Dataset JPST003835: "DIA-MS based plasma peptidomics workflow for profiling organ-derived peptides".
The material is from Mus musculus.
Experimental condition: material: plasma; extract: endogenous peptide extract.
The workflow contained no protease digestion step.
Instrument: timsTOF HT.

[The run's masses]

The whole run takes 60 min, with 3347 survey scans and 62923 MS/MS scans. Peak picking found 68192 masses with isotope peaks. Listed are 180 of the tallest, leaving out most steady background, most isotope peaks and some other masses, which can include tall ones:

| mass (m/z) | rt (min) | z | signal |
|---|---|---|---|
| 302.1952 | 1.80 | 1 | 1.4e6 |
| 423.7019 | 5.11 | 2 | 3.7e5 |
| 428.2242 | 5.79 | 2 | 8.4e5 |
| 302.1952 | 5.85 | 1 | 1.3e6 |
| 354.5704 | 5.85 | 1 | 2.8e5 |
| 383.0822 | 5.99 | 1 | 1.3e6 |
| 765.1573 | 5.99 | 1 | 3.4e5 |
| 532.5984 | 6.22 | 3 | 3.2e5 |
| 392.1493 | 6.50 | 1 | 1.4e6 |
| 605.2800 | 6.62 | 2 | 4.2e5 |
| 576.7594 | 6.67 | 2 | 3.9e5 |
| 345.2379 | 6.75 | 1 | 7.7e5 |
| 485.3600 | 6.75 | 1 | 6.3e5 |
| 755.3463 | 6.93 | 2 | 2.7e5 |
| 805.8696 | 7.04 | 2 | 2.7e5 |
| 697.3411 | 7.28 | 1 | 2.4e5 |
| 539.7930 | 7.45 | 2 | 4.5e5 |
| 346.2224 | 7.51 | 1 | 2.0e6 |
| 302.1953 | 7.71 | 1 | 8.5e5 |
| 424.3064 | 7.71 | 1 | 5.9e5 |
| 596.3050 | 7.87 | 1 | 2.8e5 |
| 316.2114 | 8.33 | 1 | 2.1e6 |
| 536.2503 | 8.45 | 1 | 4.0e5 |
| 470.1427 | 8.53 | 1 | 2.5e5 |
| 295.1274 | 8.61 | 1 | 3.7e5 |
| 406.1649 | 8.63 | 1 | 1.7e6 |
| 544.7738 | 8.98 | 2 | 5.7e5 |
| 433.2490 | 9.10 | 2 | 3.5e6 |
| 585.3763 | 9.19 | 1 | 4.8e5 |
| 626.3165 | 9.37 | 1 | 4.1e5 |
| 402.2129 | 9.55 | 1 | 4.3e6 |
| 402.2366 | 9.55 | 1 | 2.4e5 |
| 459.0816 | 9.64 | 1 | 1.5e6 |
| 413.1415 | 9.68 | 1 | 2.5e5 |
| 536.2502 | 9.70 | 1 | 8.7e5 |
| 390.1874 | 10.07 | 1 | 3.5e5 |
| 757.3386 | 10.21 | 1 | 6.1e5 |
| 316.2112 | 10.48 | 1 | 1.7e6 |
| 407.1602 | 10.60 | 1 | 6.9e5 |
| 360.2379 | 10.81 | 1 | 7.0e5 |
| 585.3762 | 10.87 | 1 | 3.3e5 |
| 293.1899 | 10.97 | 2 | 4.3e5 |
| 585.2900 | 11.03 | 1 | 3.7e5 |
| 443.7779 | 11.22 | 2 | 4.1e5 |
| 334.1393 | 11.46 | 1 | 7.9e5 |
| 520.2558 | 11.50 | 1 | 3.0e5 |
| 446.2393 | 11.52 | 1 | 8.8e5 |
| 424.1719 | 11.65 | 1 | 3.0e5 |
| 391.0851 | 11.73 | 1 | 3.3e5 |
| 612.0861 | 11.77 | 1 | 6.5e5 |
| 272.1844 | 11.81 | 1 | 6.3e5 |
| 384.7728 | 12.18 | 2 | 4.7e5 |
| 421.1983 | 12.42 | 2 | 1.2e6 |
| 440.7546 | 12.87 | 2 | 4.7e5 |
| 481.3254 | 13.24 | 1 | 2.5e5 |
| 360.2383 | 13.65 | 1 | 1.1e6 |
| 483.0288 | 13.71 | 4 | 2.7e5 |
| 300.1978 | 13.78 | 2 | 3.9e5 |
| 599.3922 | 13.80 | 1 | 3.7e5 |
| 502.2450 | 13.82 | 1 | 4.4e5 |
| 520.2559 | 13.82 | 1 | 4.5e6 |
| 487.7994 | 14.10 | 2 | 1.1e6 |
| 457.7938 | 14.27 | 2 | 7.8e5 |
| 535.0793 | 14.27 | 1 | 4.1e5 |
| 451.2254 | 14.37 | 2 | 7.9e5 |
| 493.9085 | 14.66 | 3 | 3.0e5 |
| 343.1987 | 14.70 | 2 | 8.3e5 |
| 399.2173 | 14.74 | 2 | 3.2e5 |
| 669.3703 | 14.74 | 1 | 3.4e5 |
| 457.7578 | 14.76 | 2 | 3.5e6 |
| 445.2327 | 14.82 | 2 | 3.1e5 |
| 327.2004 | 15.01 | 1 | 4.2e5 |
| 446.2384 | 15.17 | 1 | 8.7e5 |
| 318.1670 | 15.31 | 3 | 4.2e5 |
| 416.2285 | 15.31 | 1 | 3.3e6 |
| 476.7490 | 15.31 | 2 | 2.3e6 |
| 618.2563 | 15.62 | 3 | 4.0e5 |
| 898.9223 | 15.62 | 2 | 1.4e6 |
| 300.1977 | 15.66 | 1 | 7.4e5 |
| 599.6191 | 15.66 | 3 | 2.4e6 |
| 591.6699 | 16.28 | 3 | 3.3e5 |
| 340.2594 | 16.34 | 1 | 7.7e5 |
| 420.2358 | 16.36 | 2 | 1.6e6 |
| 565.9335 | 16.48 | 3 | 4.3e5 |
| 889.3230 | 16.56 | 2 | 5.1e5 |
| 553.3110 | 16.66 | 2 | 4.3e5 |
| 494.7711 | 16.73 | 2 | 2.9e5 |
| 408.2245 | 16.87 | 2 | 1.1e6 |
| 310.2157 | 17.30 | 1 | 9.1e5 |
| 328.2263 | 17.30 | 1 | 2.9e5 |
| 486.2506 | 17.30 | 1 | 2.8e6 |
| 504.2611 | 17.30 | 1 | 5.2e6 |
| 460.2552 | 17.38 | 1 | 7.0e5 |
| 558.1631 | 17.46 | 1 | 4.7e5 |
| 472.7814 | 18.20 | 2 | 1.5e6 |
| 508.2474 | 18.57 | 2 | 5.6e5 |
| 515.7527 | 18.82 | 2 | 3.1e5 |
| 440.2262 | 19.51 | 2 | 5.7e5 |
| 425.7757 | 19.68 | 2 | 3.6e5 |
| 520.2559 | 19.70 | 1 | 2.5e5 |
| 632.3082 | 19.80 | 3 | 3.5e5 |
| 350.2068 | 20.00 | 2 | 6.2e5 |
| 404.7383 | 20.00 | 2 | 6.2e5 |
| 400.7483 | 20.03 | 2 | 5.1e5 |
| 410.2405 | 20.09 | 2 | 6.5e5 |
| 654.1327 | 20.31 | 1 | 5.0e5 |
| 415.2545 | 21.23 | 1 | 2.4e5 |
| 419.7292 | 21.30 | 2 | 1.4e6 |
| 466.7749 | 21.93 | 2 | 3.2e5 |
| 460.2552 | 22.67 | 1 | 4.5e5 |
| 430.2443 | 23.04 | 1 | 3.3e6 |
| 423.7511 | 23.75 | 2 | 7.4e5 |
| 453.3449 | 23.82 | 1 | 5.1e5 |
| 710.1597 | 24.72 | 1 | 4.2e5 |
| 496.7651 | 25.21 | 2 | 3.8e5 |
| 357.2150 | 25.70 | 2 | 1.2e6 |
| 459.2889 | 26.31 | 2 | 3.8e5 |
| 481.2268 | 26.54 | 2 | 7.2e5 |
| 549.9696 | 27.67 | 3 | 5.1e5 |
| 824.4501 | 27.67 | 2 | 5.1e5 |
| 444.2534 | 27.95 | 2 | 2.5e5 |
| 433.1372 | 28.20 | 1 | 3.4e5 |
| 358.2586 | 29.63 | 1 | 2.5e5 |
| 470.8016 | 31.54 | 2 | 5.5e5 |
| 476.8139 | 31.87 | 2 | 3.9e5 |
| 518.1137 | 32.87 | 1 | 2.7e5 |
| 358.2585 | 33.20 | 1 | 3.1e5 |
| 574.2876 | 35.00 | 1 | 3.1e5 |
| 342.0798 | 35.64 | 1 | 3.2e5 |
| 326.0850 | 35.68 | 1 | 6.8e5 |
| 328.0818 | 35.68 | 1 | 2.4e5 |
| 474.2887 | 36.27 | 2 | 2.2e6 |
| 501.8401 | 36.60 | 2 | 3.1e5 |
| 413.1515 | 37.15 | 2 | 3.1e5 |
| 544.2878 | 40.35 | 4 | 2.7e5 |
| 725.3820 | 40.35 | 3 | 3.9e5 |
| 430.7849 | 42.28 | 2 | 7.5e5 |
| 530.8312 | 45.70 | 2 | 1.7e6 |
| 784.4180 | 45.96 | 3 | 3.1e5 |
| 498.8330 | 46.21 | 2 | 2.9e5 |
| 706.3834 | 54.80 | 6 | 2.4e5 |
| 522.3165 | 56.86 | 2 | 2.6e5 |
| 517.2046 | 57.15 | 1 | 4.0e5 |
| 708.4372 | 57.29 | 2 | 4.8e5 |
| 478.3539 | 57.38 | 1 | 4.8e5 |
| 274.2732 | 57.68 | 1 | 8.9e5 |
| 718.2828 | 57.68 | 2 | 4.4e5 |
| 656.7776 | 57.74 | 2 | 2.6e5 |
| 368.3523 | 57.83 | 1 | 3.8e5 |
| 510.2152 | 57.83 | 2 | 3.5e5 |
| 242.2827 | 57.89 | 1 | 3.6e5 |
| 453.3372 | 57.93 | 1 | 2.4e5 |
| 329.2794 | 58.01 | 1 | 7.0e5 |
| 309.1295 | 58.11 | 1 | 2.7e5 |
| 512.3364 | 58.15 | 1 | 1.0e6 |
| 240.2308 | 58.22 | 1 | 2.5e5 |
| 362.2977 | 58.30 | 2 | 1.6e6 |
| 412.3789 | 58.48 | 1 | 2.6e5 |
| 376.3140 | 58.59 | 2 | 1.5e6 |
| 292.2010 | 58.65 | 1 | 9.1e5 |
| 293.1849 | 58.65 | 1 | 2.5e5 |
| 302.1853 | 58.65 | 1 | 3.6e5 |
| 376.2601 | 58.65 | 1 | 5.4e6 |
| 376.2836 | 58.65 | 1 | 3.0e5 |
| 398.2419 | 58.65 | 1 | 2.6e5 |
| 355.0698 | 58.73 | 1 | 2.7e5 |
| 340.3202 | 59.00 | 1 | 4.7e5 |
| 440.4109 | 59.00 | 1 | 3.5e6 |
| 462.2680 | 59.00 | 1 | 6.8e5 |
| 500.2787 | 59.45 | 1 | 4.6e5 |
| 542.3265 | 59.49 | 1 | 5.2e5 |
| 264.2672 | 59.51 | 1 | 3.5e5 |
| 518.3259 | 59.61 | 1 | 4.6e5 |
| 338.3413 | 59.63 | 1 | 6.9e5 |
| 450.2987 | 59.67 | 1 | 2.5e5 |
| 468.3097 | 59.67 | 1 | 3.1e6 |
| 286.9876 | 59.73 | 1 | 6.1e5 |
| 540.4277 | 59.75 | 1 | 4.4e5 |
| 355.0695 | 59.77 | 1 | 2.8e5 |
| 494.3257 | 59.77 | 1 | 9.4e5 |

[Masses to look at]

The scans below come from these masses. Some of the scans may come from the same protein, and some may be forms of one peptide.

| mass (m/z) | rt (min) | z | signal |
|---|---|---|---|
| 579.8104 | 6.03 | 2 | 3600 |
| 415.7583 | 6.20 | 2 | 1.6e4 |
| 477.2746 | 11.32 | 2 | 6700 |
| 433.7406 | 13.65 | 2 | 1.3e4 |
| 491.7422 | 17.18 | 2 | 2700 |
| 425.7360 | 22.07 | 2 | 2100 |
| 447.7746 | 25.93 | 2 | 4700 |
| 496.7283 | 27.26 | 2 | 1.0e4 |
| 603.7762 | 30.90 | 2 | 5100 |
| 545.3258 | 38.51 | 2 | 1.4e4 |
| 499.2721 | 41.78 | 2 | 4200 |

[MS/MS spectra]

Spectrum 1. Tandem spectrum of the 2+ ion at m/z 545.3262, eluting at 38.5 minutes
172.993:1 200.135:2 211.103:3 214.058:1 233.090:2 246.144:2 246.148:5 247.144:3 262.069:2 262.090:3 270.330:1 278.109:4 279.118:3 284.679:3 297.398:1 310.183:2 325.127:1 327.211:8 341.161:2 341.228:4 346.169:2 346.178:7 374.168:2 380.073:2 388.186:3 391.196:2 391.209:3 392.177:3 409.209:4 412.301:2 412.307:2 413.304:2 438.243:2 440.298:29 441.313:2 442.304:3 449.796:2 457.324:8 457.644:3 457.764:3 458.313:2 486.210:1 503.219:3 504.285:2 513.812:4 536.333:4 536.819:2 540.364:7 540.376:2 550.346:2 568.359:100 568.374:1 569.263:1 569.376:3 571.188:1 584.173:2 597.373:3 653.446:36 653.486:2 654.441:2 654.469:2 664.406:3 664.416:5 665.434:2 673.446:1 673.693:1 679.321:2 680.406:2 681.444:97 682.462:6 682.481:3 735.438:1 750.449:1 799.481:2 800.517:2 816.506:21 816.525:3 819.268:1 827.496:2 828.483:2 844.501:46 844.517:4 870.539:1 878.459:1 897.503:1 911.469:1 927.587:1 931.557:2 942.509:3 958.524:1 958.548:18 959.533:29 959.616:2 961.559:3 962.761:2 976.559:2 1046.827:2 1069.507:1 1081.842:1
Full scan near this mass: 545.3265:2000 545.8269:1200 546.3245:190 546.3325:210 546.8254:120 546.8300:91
Peptide call: RGILQLYNL, 99%
Protein: Very long chain fatty acid elongase 5 (Elovl5, Q8BHI7)
Identified fragments:
* 246.144 = y(2) +NL
* 409.209 = y(3) +Y
* 327.211 = b(3) +RGI
* 440.298 = b(4) +L
* 568.359 = b(5) +Q
* 284.679 = b(5)++
* 681.444 = b(6) +L
* 341.228 = b(6)++
* 844.501 = b(7) +Y
* 958.548 = b(8) +N
* 391.196 = y(3)-H2O
* 392.177 = y(3)-NH3
* 504.285 = y(4)-H2O
* 310.183 = b(3)-NH3
* 550.346 = b(5)-H2O
* 664.416 = b(6)-NH3
* 412.301 = a(4)
* 540.364 = a(5)
* 653.446 = a(6)
* 816.506 = a(7)
* 536.819 = prec-NH3++

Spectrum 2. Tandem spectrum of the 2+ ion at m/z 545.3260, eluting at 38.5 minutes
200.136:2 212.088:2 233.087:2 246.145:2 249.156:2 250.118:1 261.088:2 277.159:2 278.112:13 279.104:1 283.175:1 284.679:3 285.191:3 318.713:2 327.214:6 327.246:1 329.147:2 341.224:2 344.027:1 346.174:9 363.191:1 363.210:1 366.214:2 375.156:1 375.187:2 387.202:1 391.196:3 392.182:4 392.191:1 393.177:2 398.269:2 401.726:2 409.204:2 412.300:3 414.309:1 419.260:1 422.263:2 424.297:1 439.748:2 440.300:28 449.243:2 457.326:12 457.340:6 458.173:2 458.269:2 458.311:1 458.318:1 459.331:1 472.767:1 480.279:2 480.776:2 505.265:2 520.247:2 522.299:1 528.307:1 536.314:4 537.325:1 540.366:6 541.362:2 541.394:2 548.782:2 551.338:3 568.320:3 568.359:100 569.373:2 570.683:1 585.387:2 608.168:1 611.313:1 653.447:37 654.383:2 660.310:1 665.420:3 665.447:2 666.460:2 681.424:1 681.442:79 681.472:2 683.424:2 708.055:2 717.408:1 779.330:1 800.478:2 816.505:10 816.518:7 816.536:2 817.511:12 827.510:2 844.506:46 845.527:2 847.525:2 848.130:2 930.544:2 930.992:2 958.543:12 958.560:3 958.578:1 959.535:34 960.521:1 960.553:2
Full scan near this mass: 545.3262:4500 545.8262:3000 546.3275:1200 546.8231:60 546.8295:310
Same precursor as scan 1 and at about the same time. The peaks in common include scan 1's b(5), b(5)++, b(6), b(6)++, b(7), b(8), y(2) and y(3).
Peptide call: RGILQLYNL, 99%
Protein: Very long chain fatty acid elongase 5 (Elovl5, Q8BHI7)
Identified fragments:
* 246.145 = y(2) +NL
* 409.204 = y(3) +Y
* 522.299 = y(4) +L
* 327.214 = b(3) +RGI
* 440.300 = b(4) +L
* 568.359 = b(5) +Q
* 284.679 = b(5)++
* 681.442 = b(6) +L
* 341.224 = b(6)++
* 844.506 = b(7) +Y
* 958.543 = b(8) +N
* 391.196 = y(3)-H2O
* 392.182 = y(3)-NH3
* 505.265 = y(4)-NH3
* 551.338 = b(5)-NH3
* 540.366 = a(5)
* 653.447 = a(6)
* 816.505 = a(7)
* 536.314 = prec-H2O++
* 250.118 = int(YN-CO)
* 278.112 = int(YN)

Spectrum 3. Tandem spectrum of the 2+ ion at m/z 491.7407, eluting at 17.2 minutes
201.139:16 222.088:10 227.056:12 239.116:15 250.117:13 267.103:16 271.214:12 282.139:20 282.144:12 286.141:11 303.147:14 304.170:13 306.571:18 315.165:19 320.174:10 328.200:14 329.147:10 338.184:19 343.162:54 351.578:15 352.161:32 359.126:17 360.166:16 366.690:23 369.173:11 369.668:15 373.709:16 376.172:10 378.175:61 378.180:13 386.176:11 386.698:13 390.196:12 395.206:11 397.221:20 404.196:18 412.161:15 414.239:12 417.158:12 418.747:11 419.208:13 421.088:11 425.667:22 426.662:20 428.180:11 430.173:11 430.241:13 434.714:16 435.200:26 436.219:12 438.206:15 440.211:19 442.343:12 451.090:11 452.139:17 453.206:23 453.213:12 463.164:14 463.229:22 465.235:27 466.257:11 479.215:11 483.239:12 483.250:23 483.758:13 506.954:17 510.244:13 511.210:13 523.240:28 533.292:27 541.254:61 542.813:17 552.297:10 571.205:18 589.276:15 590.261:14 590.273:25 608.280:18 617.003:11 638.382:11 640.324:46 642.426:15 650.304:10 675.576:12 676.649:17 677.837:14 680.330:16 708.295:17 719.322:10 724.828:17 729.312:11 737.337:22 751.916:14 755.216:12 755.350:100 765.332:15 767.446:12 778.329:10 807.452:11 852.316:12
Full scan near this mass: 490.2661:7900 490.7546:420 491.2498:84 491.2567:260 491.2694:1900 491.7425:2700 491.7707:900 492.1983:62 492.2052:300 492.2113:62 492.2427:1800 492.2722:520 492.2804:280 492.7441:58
Peptide call: GGIDVHTHF, 99%
Protein: Dihydropyrimidinase-related protein 3 (Dpysl3, Q62188)
Identified fragments:
* 303.147 = y(2) +HF
* 404.196 = y(3) +T
* 541.254 = y(4) +H
* 640.324 = y(5) +V
* 755.350 = y(6) +D
* 378.175 = y(6)++
* 434.714 = y(7)++ +I
* 463.229 = y(8)++ +G
* 343.162 = b(4)
* 680.330 = b(7) +VHT
* 386.176 = y(3)-H2O
* 523.240 = y(4)-H2O
* 737.337 = y(6)-H2O
* 369.173 = y(6)-H2O++
* 315.165 = a(4)
* 286.141 = int(GID)
* 320.174 = int(VHT-H2O)
* 338.184 = int(VHT)
* 352.161 = int(DVH)
* 376.172 = int(HTH)
* 453.213 = int(DVHT)

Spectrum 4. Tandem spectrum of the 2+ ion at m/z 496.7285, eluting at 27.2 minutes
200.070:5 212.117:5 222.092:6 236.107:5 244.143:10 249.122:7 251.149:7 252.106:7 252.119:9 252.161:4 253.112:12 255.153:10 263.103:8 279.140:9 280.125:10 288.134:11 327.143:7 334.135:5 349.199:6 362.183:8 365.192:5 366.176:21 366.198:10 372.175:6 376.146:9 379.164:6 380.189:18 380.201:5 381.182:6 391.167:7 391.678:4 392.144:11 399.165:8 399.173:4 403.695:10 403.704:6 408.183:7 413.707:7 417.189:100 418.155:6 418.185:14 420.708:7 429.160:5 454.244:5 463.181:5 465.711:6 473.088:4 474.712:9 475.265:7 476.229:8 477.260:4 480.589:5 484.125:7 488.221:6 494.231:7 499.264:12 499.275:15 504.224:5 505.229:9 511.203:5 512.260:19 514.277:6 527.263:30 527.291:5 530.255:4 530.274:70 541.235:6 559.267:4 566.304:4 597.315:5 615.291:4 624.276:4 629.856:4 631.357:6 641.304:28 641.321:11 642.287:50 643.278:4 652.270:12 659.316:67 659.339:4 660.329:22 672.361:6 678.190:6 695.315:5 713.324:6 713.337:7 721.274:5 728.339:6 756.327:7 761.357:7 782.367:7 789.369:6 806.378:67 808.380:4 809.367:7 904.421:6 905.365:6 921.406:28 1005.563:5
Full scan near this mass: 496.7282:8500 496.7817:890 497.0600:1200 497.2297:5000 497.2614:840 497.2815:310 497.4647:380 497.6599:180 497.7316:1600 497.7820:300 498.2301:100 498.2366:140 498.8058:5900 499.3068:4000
Peptide call: ADFELHNF, 99%
Protein: Protein DDI1 homolog 2 (Ddi2, A2ADY9)
Identified fragments:
* 280.125 = y(2) +NF
* 417.189 = y(3) +H
* 530.274 = y(4) +L
* 659.316 = y(5) +E
* 806.378 = y(6) +F
* 403.695 = y(6)++
* 921.406 = y(7) +D
* 334.135 = b(3) +ADF
* 463.181 = b(4) +E
* 713.324 = b(6) +LH
* 263.103 = y(2)-NH3
* 512.260 = y(4)-H2O
* 641.304 = y(5)-H2O
* 642.287 = y(5)-NH3
* 789.369 = y(6)-NH3
* 695.315 = b(6)-H2O
* 809.367 = b(7)-H2O
* 488.221 = prec-NH3++
* 251.149 = int(LH)
* 252.106 = int(HN)
* 362.183 = int(ELH-H2O)
* 365.192 = int(LHN)
* 380.189 = int(ELH)
* 392.144 = int(DFE)
* 494.231 = int(ELHN)
* 505.229 = int(DFEL)
* 527.263 = int(FELH)

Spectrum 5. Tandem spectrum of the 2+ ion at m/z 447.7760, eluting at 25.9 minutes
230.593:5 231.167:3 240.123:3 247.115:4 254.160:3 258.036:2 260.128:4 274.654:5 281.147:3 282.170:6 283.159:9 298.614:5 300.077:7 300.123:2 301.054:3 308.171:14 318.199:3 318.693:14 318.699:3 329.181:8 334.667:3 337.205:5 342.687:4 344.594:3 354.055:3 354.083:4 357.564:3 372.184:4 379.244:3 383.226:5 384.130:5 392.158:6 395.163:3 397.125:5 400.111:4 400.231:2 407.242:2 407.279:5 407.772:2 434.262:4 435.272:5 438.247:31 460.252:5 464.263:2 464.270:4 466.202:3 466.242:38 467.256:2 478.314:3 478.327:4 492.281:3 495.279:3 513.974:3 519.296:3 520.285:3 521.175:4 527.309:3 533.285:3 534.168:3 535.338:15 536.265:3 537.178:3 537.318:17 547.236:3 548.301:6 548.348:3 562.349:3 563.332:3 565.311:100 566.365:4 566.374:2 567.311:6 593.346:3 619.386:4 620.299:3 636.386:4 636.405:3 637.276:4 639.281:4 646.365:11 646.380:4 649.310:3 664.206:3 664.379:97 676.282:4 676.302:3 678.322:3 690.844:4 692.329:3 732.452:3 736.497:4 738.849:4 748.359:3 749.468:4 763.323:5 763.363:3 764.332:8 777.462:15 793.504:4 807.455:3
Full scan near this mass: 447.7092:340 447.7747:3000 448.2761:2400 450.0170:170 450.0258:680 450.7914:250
Peptide call: TGAVHVVIV, 99%
Protein: Ferroptosis suppressor protein 1 (Aifm2, Q8BUE4)
Identified fragments:
* 231.167 = y(2) +IV
* 566.365 = y(5) +HVV
* 329.181 = b(4)
* 466.242 = b(5) +H
* 565.311 = b(6) +V
* 283.159 = b(6)++
* 664.379 = b(7) +V
* 777.462 = b(8) +I
* 646.365 = b(7)-H2O
* 438.247 = a(5)
* 537.318 = a(6)
* 636.386 = a(7)
* 749.468 = a(8)
* 308.171 = int(AVH)
* 407.242 = int(AVHV)
* 435.272 = int(VHVV)

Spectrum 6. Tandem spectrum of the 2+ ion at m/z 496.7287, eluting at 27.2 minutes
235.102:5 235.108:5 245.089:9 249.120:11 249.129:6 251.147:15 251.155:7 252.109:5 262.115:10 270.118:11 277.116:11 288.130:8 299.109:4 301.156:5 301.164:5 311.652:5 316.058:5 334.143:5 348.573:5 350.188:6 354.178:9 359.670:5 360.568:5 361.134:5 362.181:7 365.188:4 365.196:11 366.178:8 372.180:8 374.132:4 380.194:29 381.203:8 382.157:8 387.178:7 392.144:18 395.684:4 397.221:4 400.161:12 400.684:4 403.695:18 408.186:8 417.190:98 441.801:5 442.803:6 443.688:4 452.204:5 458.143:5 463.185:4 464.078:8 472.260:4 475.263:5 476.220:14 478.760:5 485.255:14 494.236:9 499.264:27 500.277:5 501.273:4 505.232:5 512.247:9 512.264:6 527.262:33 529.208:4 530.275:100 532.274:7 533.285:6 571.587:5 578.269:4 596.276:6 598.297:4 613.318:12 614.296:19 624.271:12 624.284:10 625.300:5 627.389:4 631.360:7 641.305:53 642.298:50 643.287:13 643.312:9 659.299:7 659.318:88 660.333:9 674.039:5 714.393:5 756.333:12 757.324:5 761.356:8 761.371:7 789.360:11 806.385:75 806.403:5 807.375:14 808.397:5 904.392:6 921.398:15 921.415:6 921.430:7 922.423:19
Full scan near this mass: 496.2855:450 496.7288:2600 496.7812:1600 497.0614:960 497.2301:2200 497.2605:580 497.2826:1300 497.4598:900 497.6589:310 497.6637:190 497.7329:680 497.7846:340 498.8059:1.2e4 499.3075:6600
The same precursor as scan 4 and at about the same time. The peaks in common include that scan's b(3), b(4), y(3), y(4), y(5), y(6), y(6)++ and y(7).
Peptide call: ADFELHNF, 99%
Protein: Protein DDI1 homolog 2 (Ddi2, A2ADY9)
Identified fragments:
* 417.190 = y(3) +HNF
* 530.275 = y(4) +L
* 659.318 = y(5) +E
* 806.385 = y(6) +F
* 403.695 = y(6)++
* 921.415 = y(7) +D
* 334.143 = b(3) +ADF
* 463.185 = b(4) +E
* 400.161 = y(3)-NH3
* 512.264 = y(4)-H2O
* 641.305 = y(5)-H2O
* 642.298 = y(5)-NH3
* 789.360 = y(6)-NH3
* 904.392 = y(7)-NH3
* 452.204 = y(7)-H2O++
* 252.109 = int(HN)
* 365.196 = int(LHN)
* 380.194 = int(ELH)
* 392.144 = int(DFE)
* 494.236 = int(ELHN)
* 505.232 = int(DFEL)
* 527.262 = int(FELH)

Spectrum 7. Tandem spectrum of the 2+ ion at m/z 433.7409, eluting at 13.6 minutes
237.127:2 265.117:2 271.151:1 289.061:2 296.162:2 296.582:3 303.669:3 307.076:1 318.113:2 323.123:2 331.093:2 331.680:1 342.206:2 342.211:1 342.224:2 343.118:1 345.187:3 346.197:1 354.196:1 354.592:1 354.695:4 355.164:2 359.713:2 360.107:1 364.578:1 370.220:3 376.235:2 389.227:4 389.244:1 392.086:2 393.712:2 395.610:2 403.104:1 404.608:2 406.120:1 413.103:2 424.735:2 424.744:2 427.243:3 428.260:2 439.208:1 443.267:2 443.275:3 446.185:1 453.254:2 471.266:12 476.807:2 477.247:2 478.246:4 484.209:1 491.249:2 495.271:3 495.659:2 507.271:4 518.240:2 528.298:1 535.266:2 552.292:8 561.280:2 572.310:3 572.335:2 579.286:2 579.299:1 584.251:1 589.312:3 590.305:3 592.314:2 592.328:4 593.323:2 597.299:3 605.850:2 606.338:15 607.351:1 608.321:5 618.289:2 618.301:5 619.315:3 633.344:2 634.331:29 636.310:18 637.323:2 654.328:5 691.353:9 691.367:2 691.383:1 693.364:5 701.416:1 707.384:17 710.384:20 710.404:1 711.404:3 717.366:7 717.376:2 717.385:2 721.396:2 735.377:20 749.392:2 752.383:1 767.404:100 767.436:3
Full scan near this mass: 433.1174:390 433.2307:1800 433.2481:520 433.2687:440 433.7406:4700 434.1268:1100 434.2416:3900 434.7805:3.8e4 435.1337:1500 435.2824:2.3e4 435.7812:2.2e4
Peptide call: VGGRTYTI, 99%
Protein: Amine oxidase [flavin-containing] B (Maob, Q8BW75)
Identified fragments:
* 710.384 = y(6)
* 767.404 = y(7) +G
* 370.220 = b(4)
* 471.266 = b(5) +T
* 634.331 = b(6) +Y
* 735.377 = b(7) +T
* 749.392 = y(7)-H2O
* 453.254 = b(5)-H2O
* 717.366 = b(7)-H2O
* 342.224 = a(4)
* 443.275 = a(5)
* 606.338 = a(6)
* 707.384 = a(7)
* 424.735 = prec-H2O++
* 265.117 = int(TY)
* 271.151 = int(GGR)

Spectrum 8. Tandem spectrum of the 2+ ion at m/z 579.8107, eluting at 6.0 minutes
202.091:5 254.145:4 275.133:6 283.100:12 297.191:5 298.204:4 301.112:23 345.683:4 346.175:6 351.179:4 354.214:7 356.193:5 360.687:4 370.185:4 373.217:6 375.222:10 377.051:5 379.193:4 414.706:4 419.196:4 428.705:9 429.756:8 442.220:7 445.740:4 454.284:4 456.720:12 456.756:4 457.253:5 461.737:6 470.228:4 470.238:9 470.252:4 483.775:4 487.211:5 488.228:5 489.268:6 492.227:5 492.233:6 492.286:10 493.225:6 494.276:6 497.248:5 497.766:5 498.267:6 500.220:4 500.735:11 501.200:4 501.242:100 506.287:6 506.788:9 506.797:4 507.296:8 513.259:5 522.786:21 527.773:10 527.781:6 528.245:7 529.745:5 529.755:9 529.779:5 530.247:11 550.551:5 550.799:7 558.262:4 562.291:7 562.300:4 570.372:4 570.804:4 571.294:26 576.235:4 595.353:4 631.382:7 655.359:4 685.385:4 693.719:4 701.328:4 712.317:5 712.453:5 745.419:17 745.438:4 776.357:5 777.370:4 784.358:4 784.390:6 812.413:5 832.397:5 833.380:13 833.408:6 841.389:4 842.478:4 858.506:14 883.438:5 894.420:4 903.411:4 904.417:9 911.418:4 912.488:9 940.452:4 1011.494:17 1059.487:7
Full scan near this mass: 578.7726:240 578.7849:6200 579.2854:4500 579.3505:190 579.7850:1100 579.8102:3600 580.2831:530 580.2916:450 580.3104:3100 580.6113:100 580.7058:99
Peptide call: NGEINGAKKVE, 99%
Protein: Complement factor H (Cfh, P06909)
Identified fragments:
* 375.222 = y(3) +KVE
* 631.382 = y(6) +GAK
* 745.419 = y(7) +N
* 373.217 = y(7)++
* 858.506 = y(8) +I
* 429.756 = y(8)++
* 494.276 = y(9)++ +E
* 522.786 = y(10)++ +G
* 301.112 = b(3) +NGE
* 528.245 = b(5) +IN
* 784.390 = b(8) +GAK
* 912.488 = b(9) +K
* 456.756 = b(9)++
* 506.287 = b(10)++ +V
* 283.100 = b(3)-H2O
* 497.766 = b(10)-NH3++
* 570.804 = prec-H2O++
* 571.294 = prec-NH3++
* 356.193 = int(INGA)
* 498.267 = b(10)-NH3++ M+1

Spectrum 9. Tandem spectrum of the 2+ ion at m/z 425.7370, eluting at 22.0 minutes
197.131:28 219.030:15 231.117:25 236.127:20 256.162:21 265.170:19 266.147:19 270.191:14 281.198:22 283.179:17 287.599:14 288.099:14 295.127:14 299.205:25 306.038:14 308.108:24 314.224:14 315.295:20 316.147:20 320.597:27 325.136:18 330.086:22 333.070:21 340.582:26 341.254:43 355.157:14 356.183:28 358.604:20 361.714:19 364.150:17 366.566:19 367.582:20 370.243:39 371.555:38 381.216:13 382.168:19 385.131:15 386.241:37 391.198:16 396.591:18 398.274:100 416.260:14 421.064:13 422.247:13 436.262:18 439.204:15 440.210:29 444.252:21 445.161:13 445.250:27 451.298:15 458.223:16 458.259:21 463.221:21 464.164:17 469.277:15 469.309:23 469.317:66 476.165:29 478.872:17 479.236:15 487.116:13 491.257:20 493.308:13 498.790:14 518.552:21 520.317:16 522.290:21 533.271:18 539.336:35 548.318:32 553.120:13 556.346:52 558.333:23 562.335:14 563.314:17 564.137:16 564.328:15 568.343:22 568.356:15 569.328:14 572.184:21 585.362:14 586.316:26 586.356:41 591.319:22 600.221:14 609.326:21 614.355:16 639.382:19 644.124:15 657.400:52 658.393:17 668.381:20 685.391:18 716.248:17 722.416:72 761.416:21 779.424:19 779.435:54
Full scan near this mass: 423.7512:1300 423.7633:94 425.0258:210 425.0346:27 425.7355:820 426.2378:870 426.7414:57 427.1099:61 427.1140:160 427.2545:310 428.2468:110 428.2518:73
Peptide call: AGLKVSEF, 99%
Protein: U3 small nucleolar RNA-associated protein 14 homolog A (Utp14a, Q640M1)
Identified fragments:
* 295.127 = y(2) +EF
* 382.168 = y(3) +S
* 609.326 = y(5) +KV
* 722.416 = y(6) +L
* 361.714 = y(6)++
* 779.435 = y(7) +G
* 370.243 = b(4)
* 469.317 = b(5) +V
* 556.346 = b(6) +S
* 685.391 = b(7) +E
* 364.150 = y(3)-H2O
* 463.221 = y(4)-H2O
* 591.319 = y(5)-H2O
* 761.416 = y(7)-H2O
* 381.216 = y(7)-H2O++
* 451.298 = b(5)-H2O
* 657.400 = a(7)
* 341.254 = int(LKV)

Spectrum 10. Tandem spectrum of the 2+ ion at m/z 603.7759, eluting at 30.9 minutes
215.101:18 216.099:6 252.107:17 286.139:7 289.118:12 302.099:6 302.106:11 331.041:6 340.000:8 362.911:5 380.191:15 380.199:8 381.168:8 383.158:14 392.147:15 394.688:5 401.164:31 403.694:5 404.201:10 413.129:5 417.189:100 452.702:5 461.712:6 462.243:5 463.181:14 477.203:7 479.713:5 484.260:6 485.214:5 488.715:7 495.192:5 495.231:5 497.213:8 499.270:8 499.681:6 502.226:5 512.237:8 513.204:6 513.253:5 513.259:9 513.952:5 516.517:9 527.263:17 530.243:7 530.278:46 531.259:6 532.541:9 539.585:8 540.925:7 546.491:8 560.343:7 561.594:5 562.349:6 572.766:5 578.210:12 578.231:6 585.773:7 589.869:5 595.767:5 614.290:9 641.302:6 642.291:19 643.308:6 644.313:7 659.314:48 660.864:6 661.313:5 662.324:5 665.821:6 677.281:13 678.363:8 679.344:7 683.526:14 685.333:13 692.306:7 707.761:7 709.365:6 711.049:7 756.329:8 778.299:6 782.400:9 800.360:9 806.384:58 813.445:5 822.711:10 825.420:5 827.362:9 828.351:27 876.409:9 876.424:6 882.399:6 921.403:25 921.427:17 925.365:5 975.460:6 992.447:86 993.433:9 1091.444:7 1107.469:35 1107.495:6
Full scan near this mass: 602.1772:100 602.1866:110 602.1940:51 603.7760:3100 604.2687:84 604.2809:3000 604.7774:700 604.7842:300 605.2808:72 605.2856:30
Against scan 6, the neutral mass is about 214.09 Da heavier. Recurring here: that scan's y(3), y(4), y(5), y(6), y(6)++ and y(7). Shifted by that mass: that scan's b(4) to 677.281 (b(6) here).
Peptide call: VDADFELHNF, 99%
Protein: Protein DDI1 homolog 2 (Ddi2, A2ADY9)
Identified fragments:
* 417.189 = y(3) +HNF
* 530.278 = y(4) +L
* 659.314 = y(5) +E
* 806.384 = y(6) +F
* 403.694 = y(6)++
* 921.403 = y(7) +D
* 992.447 = y(8) +A
* 1107.469 = y(9) +D
* 215.101 = b(2) +VD
* 286.139 = b(3) +A
* 401.164 = b(4) +D
* 677.281 = b(6) +FE
* 513.253 = y(4)-NH3
* 641.302 = y(5)-H2O
* 642.291 = y(5)-NH3
* 394.688 = y(6)-H2O++
* 452.702 = y(7)-NH3++
* 383.158 = b(4)-H2O
* 512.237 = b(9)-H2O++
* 252.107 = int(HN)
* 302.099 = int(DAD)
* 380.191 = int(ELH)
* 392.147 = int(DFE)
* 463.181 = int(ADFE)
* 527.263 = int(FELH)

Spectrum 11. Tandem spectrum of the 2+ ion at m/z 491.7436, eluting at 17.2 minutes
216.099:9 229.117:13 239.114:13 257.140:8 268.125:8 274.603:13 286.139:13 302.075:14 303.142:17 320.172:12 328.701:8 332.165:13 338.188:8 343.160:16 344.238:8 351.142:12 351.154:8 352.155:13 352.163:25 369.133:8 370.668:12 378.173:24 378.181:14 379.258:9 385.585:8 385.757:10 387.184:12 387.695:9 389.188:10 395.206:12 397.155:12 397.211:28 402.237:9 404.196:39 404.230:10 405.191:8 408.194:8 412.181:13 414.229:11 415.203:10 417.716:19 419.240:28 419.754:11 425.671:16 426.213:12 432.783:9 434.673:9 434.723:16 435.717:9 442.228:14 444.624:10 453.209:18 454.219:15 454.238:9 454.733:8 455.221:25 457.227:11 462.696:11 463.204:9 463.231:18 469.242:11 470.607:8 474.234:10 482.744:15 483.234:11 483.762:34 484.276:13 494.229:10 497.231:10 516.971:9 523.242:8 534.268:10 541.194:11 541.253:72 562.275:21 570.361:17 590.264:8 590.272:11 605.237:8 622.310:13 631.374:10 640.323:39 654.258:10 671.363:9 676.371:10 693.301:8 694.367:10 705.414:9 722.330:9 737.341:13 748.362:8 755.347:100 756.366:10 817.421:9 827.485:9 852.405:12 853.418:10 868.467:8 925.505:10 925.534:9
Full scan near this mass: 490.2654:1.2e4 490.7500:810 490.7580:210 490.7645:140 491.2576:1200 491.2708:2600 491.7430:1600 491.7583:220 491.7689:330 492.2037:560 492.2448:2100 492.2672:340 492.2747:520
Same precursor as scan 3 and at about the same time. Shared peaks include that scan's y(2), y(3), y(4), y(5), y(6), y(6)++, y(7)++ and y(8)++.
Peptide call: GGIDVHTHF, 99%
Protein: Dihydropyrimidinase-related protein 3 (Dpysl3, Q62188)
Identified fragments:
* 303.142 = y(2) +HF
* 404.196 = y(3) +T
* 541.253 = y(4) +H
* 640.323 = y(5) +V
* 755.347 = y(6) +D
* 378.181 = y(6)++
* 434.723 = y(7)++ +I
* 463.231 = y(8)++ +G
* 343.160 = b(4)
* 442.228 = b(5) +V
* 523.242 = y(4)-H2O
* 622.310 = y(5)-H2O
* 737.341 = y(6)-H2O
* 454.219 = y(8)-H2O++
* 482.744 = prec-H2O++
* 483.234 = prec-NH3++
* 286.139 = int(GID)
* 352.163 = int(DVH)
* 453.209 = int(DVHT)

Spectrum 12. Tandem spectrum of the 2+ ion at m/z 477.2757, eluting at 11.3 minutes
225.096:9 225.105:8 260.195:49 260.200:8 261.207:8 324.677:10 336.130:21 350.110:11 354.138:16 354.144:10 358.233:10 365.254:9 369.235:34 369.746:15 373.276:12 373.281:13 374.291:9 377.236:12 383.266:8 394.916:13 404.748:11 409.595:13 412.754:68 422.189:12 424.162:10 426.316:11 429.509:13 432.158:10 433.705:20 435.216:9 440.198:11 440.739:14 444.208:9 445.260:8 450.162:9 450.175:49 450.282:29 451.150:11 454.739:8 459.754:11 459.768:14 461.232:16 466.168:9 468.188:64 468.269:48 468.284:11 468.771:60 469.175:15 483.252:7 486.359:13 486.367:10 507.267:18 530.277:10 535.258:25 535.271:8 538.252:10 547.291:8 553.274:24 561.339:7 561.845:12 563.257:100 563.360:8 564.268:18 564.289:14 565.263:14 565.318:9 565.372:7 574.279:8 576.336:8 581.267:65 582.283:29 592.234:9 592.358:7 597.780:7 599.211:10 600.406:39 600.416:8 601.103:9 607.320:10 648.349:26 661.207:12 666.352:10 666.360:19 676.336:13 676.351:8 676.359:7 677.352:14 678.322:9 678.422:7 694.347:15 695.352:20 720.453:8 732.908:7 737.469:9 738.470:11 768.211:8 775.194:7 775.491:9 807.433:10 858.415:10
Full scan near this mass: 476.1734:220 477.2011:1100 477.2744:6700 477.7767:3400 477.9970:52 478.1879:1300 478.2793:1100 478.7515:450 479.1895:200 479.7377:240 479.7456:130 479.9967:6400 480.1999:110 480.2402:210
Peptide call: ESHNIILK, 99%
Protein: Complement factor H (Cfh, P06909)
Identified fragments:
* 260.195 = y(2) +LK
* 373.281 = y(3) +I
* 486.367 = y(4) +I
* 600.406 = y(5) +N
* 737.469 = y(6) +H
* 369.235 = y(6)++
* 412.754 = y(7)++ +S
* 354.138 = b(3) +ESH
* 468.188 = b(4) +N
* 581.267 = b(5) +I
* 694.347 = b(6) +I
* 807.433 = b(7) +L
* 720.453 = y(6)-NH3
* 336.130 = b(3)-H2O
* 450.175 = b(4)-H2O
* 451.150 = b(4)-NH3
* 563.257 = b(5)-H2O
* 676.336 = b(6)-H2O
* 553.274 = a(5)
* 666.352 = a(6)
* 468.269 = prec-H2O++

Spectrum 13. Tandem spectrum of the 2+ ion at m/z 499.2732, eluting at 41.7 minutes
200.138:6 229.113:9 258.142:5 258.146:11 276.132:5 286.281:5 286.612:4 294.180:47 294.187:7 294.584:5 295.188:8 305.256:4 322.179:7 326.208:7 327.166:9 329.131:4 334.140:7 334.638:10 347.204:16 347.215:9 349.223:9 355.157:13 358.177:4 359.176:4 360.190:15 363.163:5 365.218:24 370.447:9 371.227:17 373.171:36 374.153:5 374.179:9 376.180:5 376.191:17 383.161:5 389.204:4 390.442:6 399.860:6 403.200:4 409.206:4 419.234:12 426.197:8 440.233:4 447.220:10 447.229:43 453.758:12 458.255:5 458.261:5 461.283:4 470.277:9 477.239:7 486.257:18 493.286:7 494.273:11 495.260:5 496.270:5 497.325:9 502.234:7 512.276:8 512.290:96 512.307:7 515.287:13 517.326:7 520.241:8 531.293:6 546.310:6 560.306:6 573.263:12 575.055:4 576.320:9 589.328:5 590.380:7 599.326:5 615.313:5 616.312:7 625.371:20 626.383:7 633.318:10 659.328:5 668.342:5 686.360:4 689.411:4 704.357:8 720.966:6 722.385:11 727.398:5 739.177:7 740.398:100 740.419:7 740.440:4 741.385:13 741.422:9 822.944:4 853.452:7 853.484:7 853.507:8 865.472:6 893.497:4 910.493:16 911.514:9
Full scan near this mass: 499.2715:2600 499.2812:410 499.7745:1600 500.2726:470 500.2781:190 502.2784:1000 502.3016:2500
Peptide call: SGLDIFAKF, 99%
Protein: Chloride intracellular channel protein 1 (Clic1, Q9Z1Q5)
Identified fragments:
* 294.180 = y(2) +KF
* 365.218 = y(3) +A
* 512.290 = y(4) +F
* 625.371 = y(5) +I
* 740.398 = y(6) +D
* 853.484 = y(7) +L
* 910.493 = y(8) +G
* 258.146 = b(3) +SGL
* 373.171 = b(4) +D
* 486.257 = b(5) +I
* 633.318 = b(6) +F
* 704.357 = b(7) +A
* 494.273 = y(4)-H2O
* 495.260 = y(4)-NH3
* 722.385 = y(6)-H2O
* 355.157 = b(4)-H2O
* 615.313 = b(6)-H2O
* 686.360 = b(7)-H2O
* 458.261 = a(5)
* 200.138 = int(AK)

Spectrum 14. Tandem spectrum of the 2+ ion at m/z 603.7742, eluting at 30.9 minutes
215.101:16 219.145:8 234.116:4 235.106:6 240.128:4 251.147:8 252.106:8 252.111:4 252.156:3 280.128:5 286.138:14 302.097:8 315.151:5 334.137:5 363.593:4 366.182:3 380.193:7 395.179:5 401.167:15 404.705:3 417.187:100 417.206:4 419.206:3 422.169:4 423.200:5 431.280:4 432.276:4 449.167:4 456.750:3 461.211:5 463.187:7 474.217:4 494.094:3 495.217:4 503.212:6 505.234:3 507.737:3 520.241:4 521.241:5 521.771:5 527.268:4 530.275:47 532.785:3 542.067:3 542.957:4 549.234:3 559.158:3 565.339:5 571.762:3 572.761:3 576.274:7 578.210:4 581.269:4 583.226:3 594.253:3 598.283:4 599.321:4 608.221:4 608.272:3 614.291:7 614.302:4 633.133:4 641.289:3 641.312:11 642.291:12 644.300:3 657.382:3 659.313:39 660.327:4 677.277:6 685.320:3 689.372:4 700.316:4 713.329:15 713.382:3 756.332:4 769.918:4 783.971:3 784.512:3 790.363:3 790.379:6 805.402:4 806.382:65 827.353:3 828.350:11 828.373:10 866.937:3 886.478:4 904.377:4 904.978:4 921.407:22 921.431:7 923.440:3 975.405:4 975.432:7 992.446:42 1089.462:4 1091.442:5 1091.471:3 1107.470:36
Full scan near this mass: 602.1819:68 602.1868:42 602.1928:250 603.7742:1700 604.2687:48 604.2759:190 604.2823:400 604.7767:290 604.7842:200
Same precursor as scan 10 and at about the same time. The peaks in common include scan 10's b(6), y(3), y(4), y(5), y(6), y(7), y(8) and y(9).
Peptide call: VDADFELHNF, 99%
Protein: Protein DDI1 homolog 2 (Ddi2, A2ADY9)
Identified fragments:
* 280.128 = y(2) +NF
* 417.187 = y(3) +H
* 530.275 = y(4) +L
* 659.313 = y(5) +E
* 806.382 = y(6) +F
* 921.407 = y(7) +D
* 461.211 = y(7)++
* 992.446 = y(8) +A
* 1107.470 = y(9) +D
* 215.101 = b(2) +VD
* 286.138 = b(3) +A
* 401.167 = b(4) +D
* 677.277 = b(6) +FE
* 790.363 = b(7) +L
* 521.241 = b(9)++ +HN
* 641.312 = y(5)-H2O
* 642.291 = y(5)-NH3
* 395.179 = y(6)-NH3++
* 904.377 = y(7)-NH3
* 975.432 = y(8)-NH3
* 1089.462 = y(9)-H2O
* 251.147 = int(LH)
* 252.111 = int(HN)
* 302.097 = int(DAD)
* 334.137 = int(ADF)
* 380.193 = int(ELH)
* 449.167 = int(DADF)

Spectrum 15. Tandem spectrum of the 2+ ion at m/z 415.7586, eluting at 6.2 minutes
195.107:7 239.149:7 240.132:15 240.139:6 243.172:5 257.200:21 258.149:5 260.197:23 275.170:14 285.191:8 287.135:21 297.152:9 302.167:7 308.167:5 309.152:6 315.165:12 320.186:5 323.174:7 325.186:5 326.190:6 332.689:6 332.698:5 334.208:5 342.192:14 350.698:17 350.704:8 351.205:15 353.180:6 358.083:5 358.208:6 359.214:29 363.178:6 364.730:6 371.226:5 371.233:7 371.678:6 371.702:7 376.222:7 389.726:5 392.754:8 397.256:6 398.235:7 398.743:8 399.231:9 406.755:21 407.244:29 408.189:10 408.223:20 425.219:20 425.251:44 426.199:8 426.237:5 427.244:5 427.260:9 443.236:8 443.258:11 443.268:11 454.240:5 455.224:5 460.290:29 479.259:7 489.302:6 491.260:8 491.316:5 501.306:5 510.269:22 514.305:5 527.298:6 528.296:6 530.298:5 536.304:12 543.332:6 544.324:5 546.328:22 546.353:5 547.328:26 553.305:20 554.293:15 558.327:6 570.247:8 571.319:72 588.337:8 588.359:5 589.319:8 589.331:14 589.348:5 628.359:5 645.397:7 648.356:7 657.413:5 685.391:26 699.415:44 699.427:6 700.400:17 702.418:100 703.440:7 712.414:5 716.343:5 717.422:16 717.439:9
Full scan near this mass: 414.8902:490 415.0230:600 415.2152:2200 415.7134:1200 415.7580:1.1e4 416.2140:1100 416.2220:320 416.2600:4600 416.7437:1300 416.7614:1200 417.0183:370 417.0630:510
Peptide call: KGVGTQKI, 99%
Protein: Protein DDI1 homolog 2 (Ddi2, A2ADY9)
Identified fragments:
* 260.197 = y(2) +KI
* 489.302 = y(4) +TQ
* 546.328 = y(5) +G
* 645.397 = y(6) +V
* 702.418 = y(7) +G
* 285.191 = b(3) +KGV
* 443.258 = b(5) +GT
* 571.319 = b(6) +Q
* 699.415 = b(7) +K
* 243.172 = y(2)-NH3
* 371.226 = y(3)-NH3
* 628.359 = y(6)-NH3
* 685.391 = y(7)-NH3
* 325.186 = b(4)-NH3
* 425.251 = b(5)-H2O
* 426.237 = b(5)-NH3
* 553.305 = b(6)-H2O
* 554.293 = b(6)-NH3
* 257.200 = a(3)
* 406.755 = prec-H2O++
* 407.244 = prec-NH3++
* 287.135 = int(GTQ)
* 315.165 = int(GVGT)
* 358.208 = int(TQK)

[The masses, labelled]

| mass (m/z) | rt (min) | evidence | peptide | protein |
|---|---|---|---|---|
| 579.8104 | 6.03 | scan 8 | NGEINGAKKVE | Cfh |
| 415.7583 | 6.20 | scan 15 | KGVGTQKI | Ddi2 |
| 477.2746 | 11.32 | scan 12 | ESHNIILK | Cfh |
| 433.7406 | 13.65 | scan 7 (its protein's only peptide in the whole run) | VGGRTYTI | Maob (rests on one peptide) |
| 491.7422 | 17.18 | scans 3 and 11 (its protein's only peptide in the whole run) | GGIDVHTHF | Dpysl3 (rests on one peptide) |
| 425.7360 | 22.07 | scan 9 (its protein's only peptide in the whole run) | AGLKVSEF | Utp14a (rests on one peptide) |
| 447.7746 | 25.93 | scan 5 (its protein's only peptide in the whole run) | TGAVHVVIV | Aifm2 (rests on one peptide) |
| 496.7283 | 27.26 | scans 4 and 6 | ADFELHNF | Ddi2 |
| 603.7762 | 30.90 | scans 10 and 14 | VDADFELHNF | Ddi2 |
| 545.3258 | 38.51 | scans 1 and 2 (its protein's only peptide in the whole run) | RGILQLYNL | Elovl5 (rests on one peptide) |
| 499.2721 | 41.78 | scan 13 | SGLDIFAKF | Clic1 |

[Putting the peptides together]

- Scans 4, 6, 10, 14 and 15: 3 peptides of Protein DDI1 homolog 2 (Ddi2, A2ADY9). These scans cover residues 21-30 and 283-290 of its 399 residues.
- Scans 8 and 12: 2 peptides of Complement factor H (Cfh, P06909). These scans cover residues 637-647 and 1180-1187 of its 1234 residues.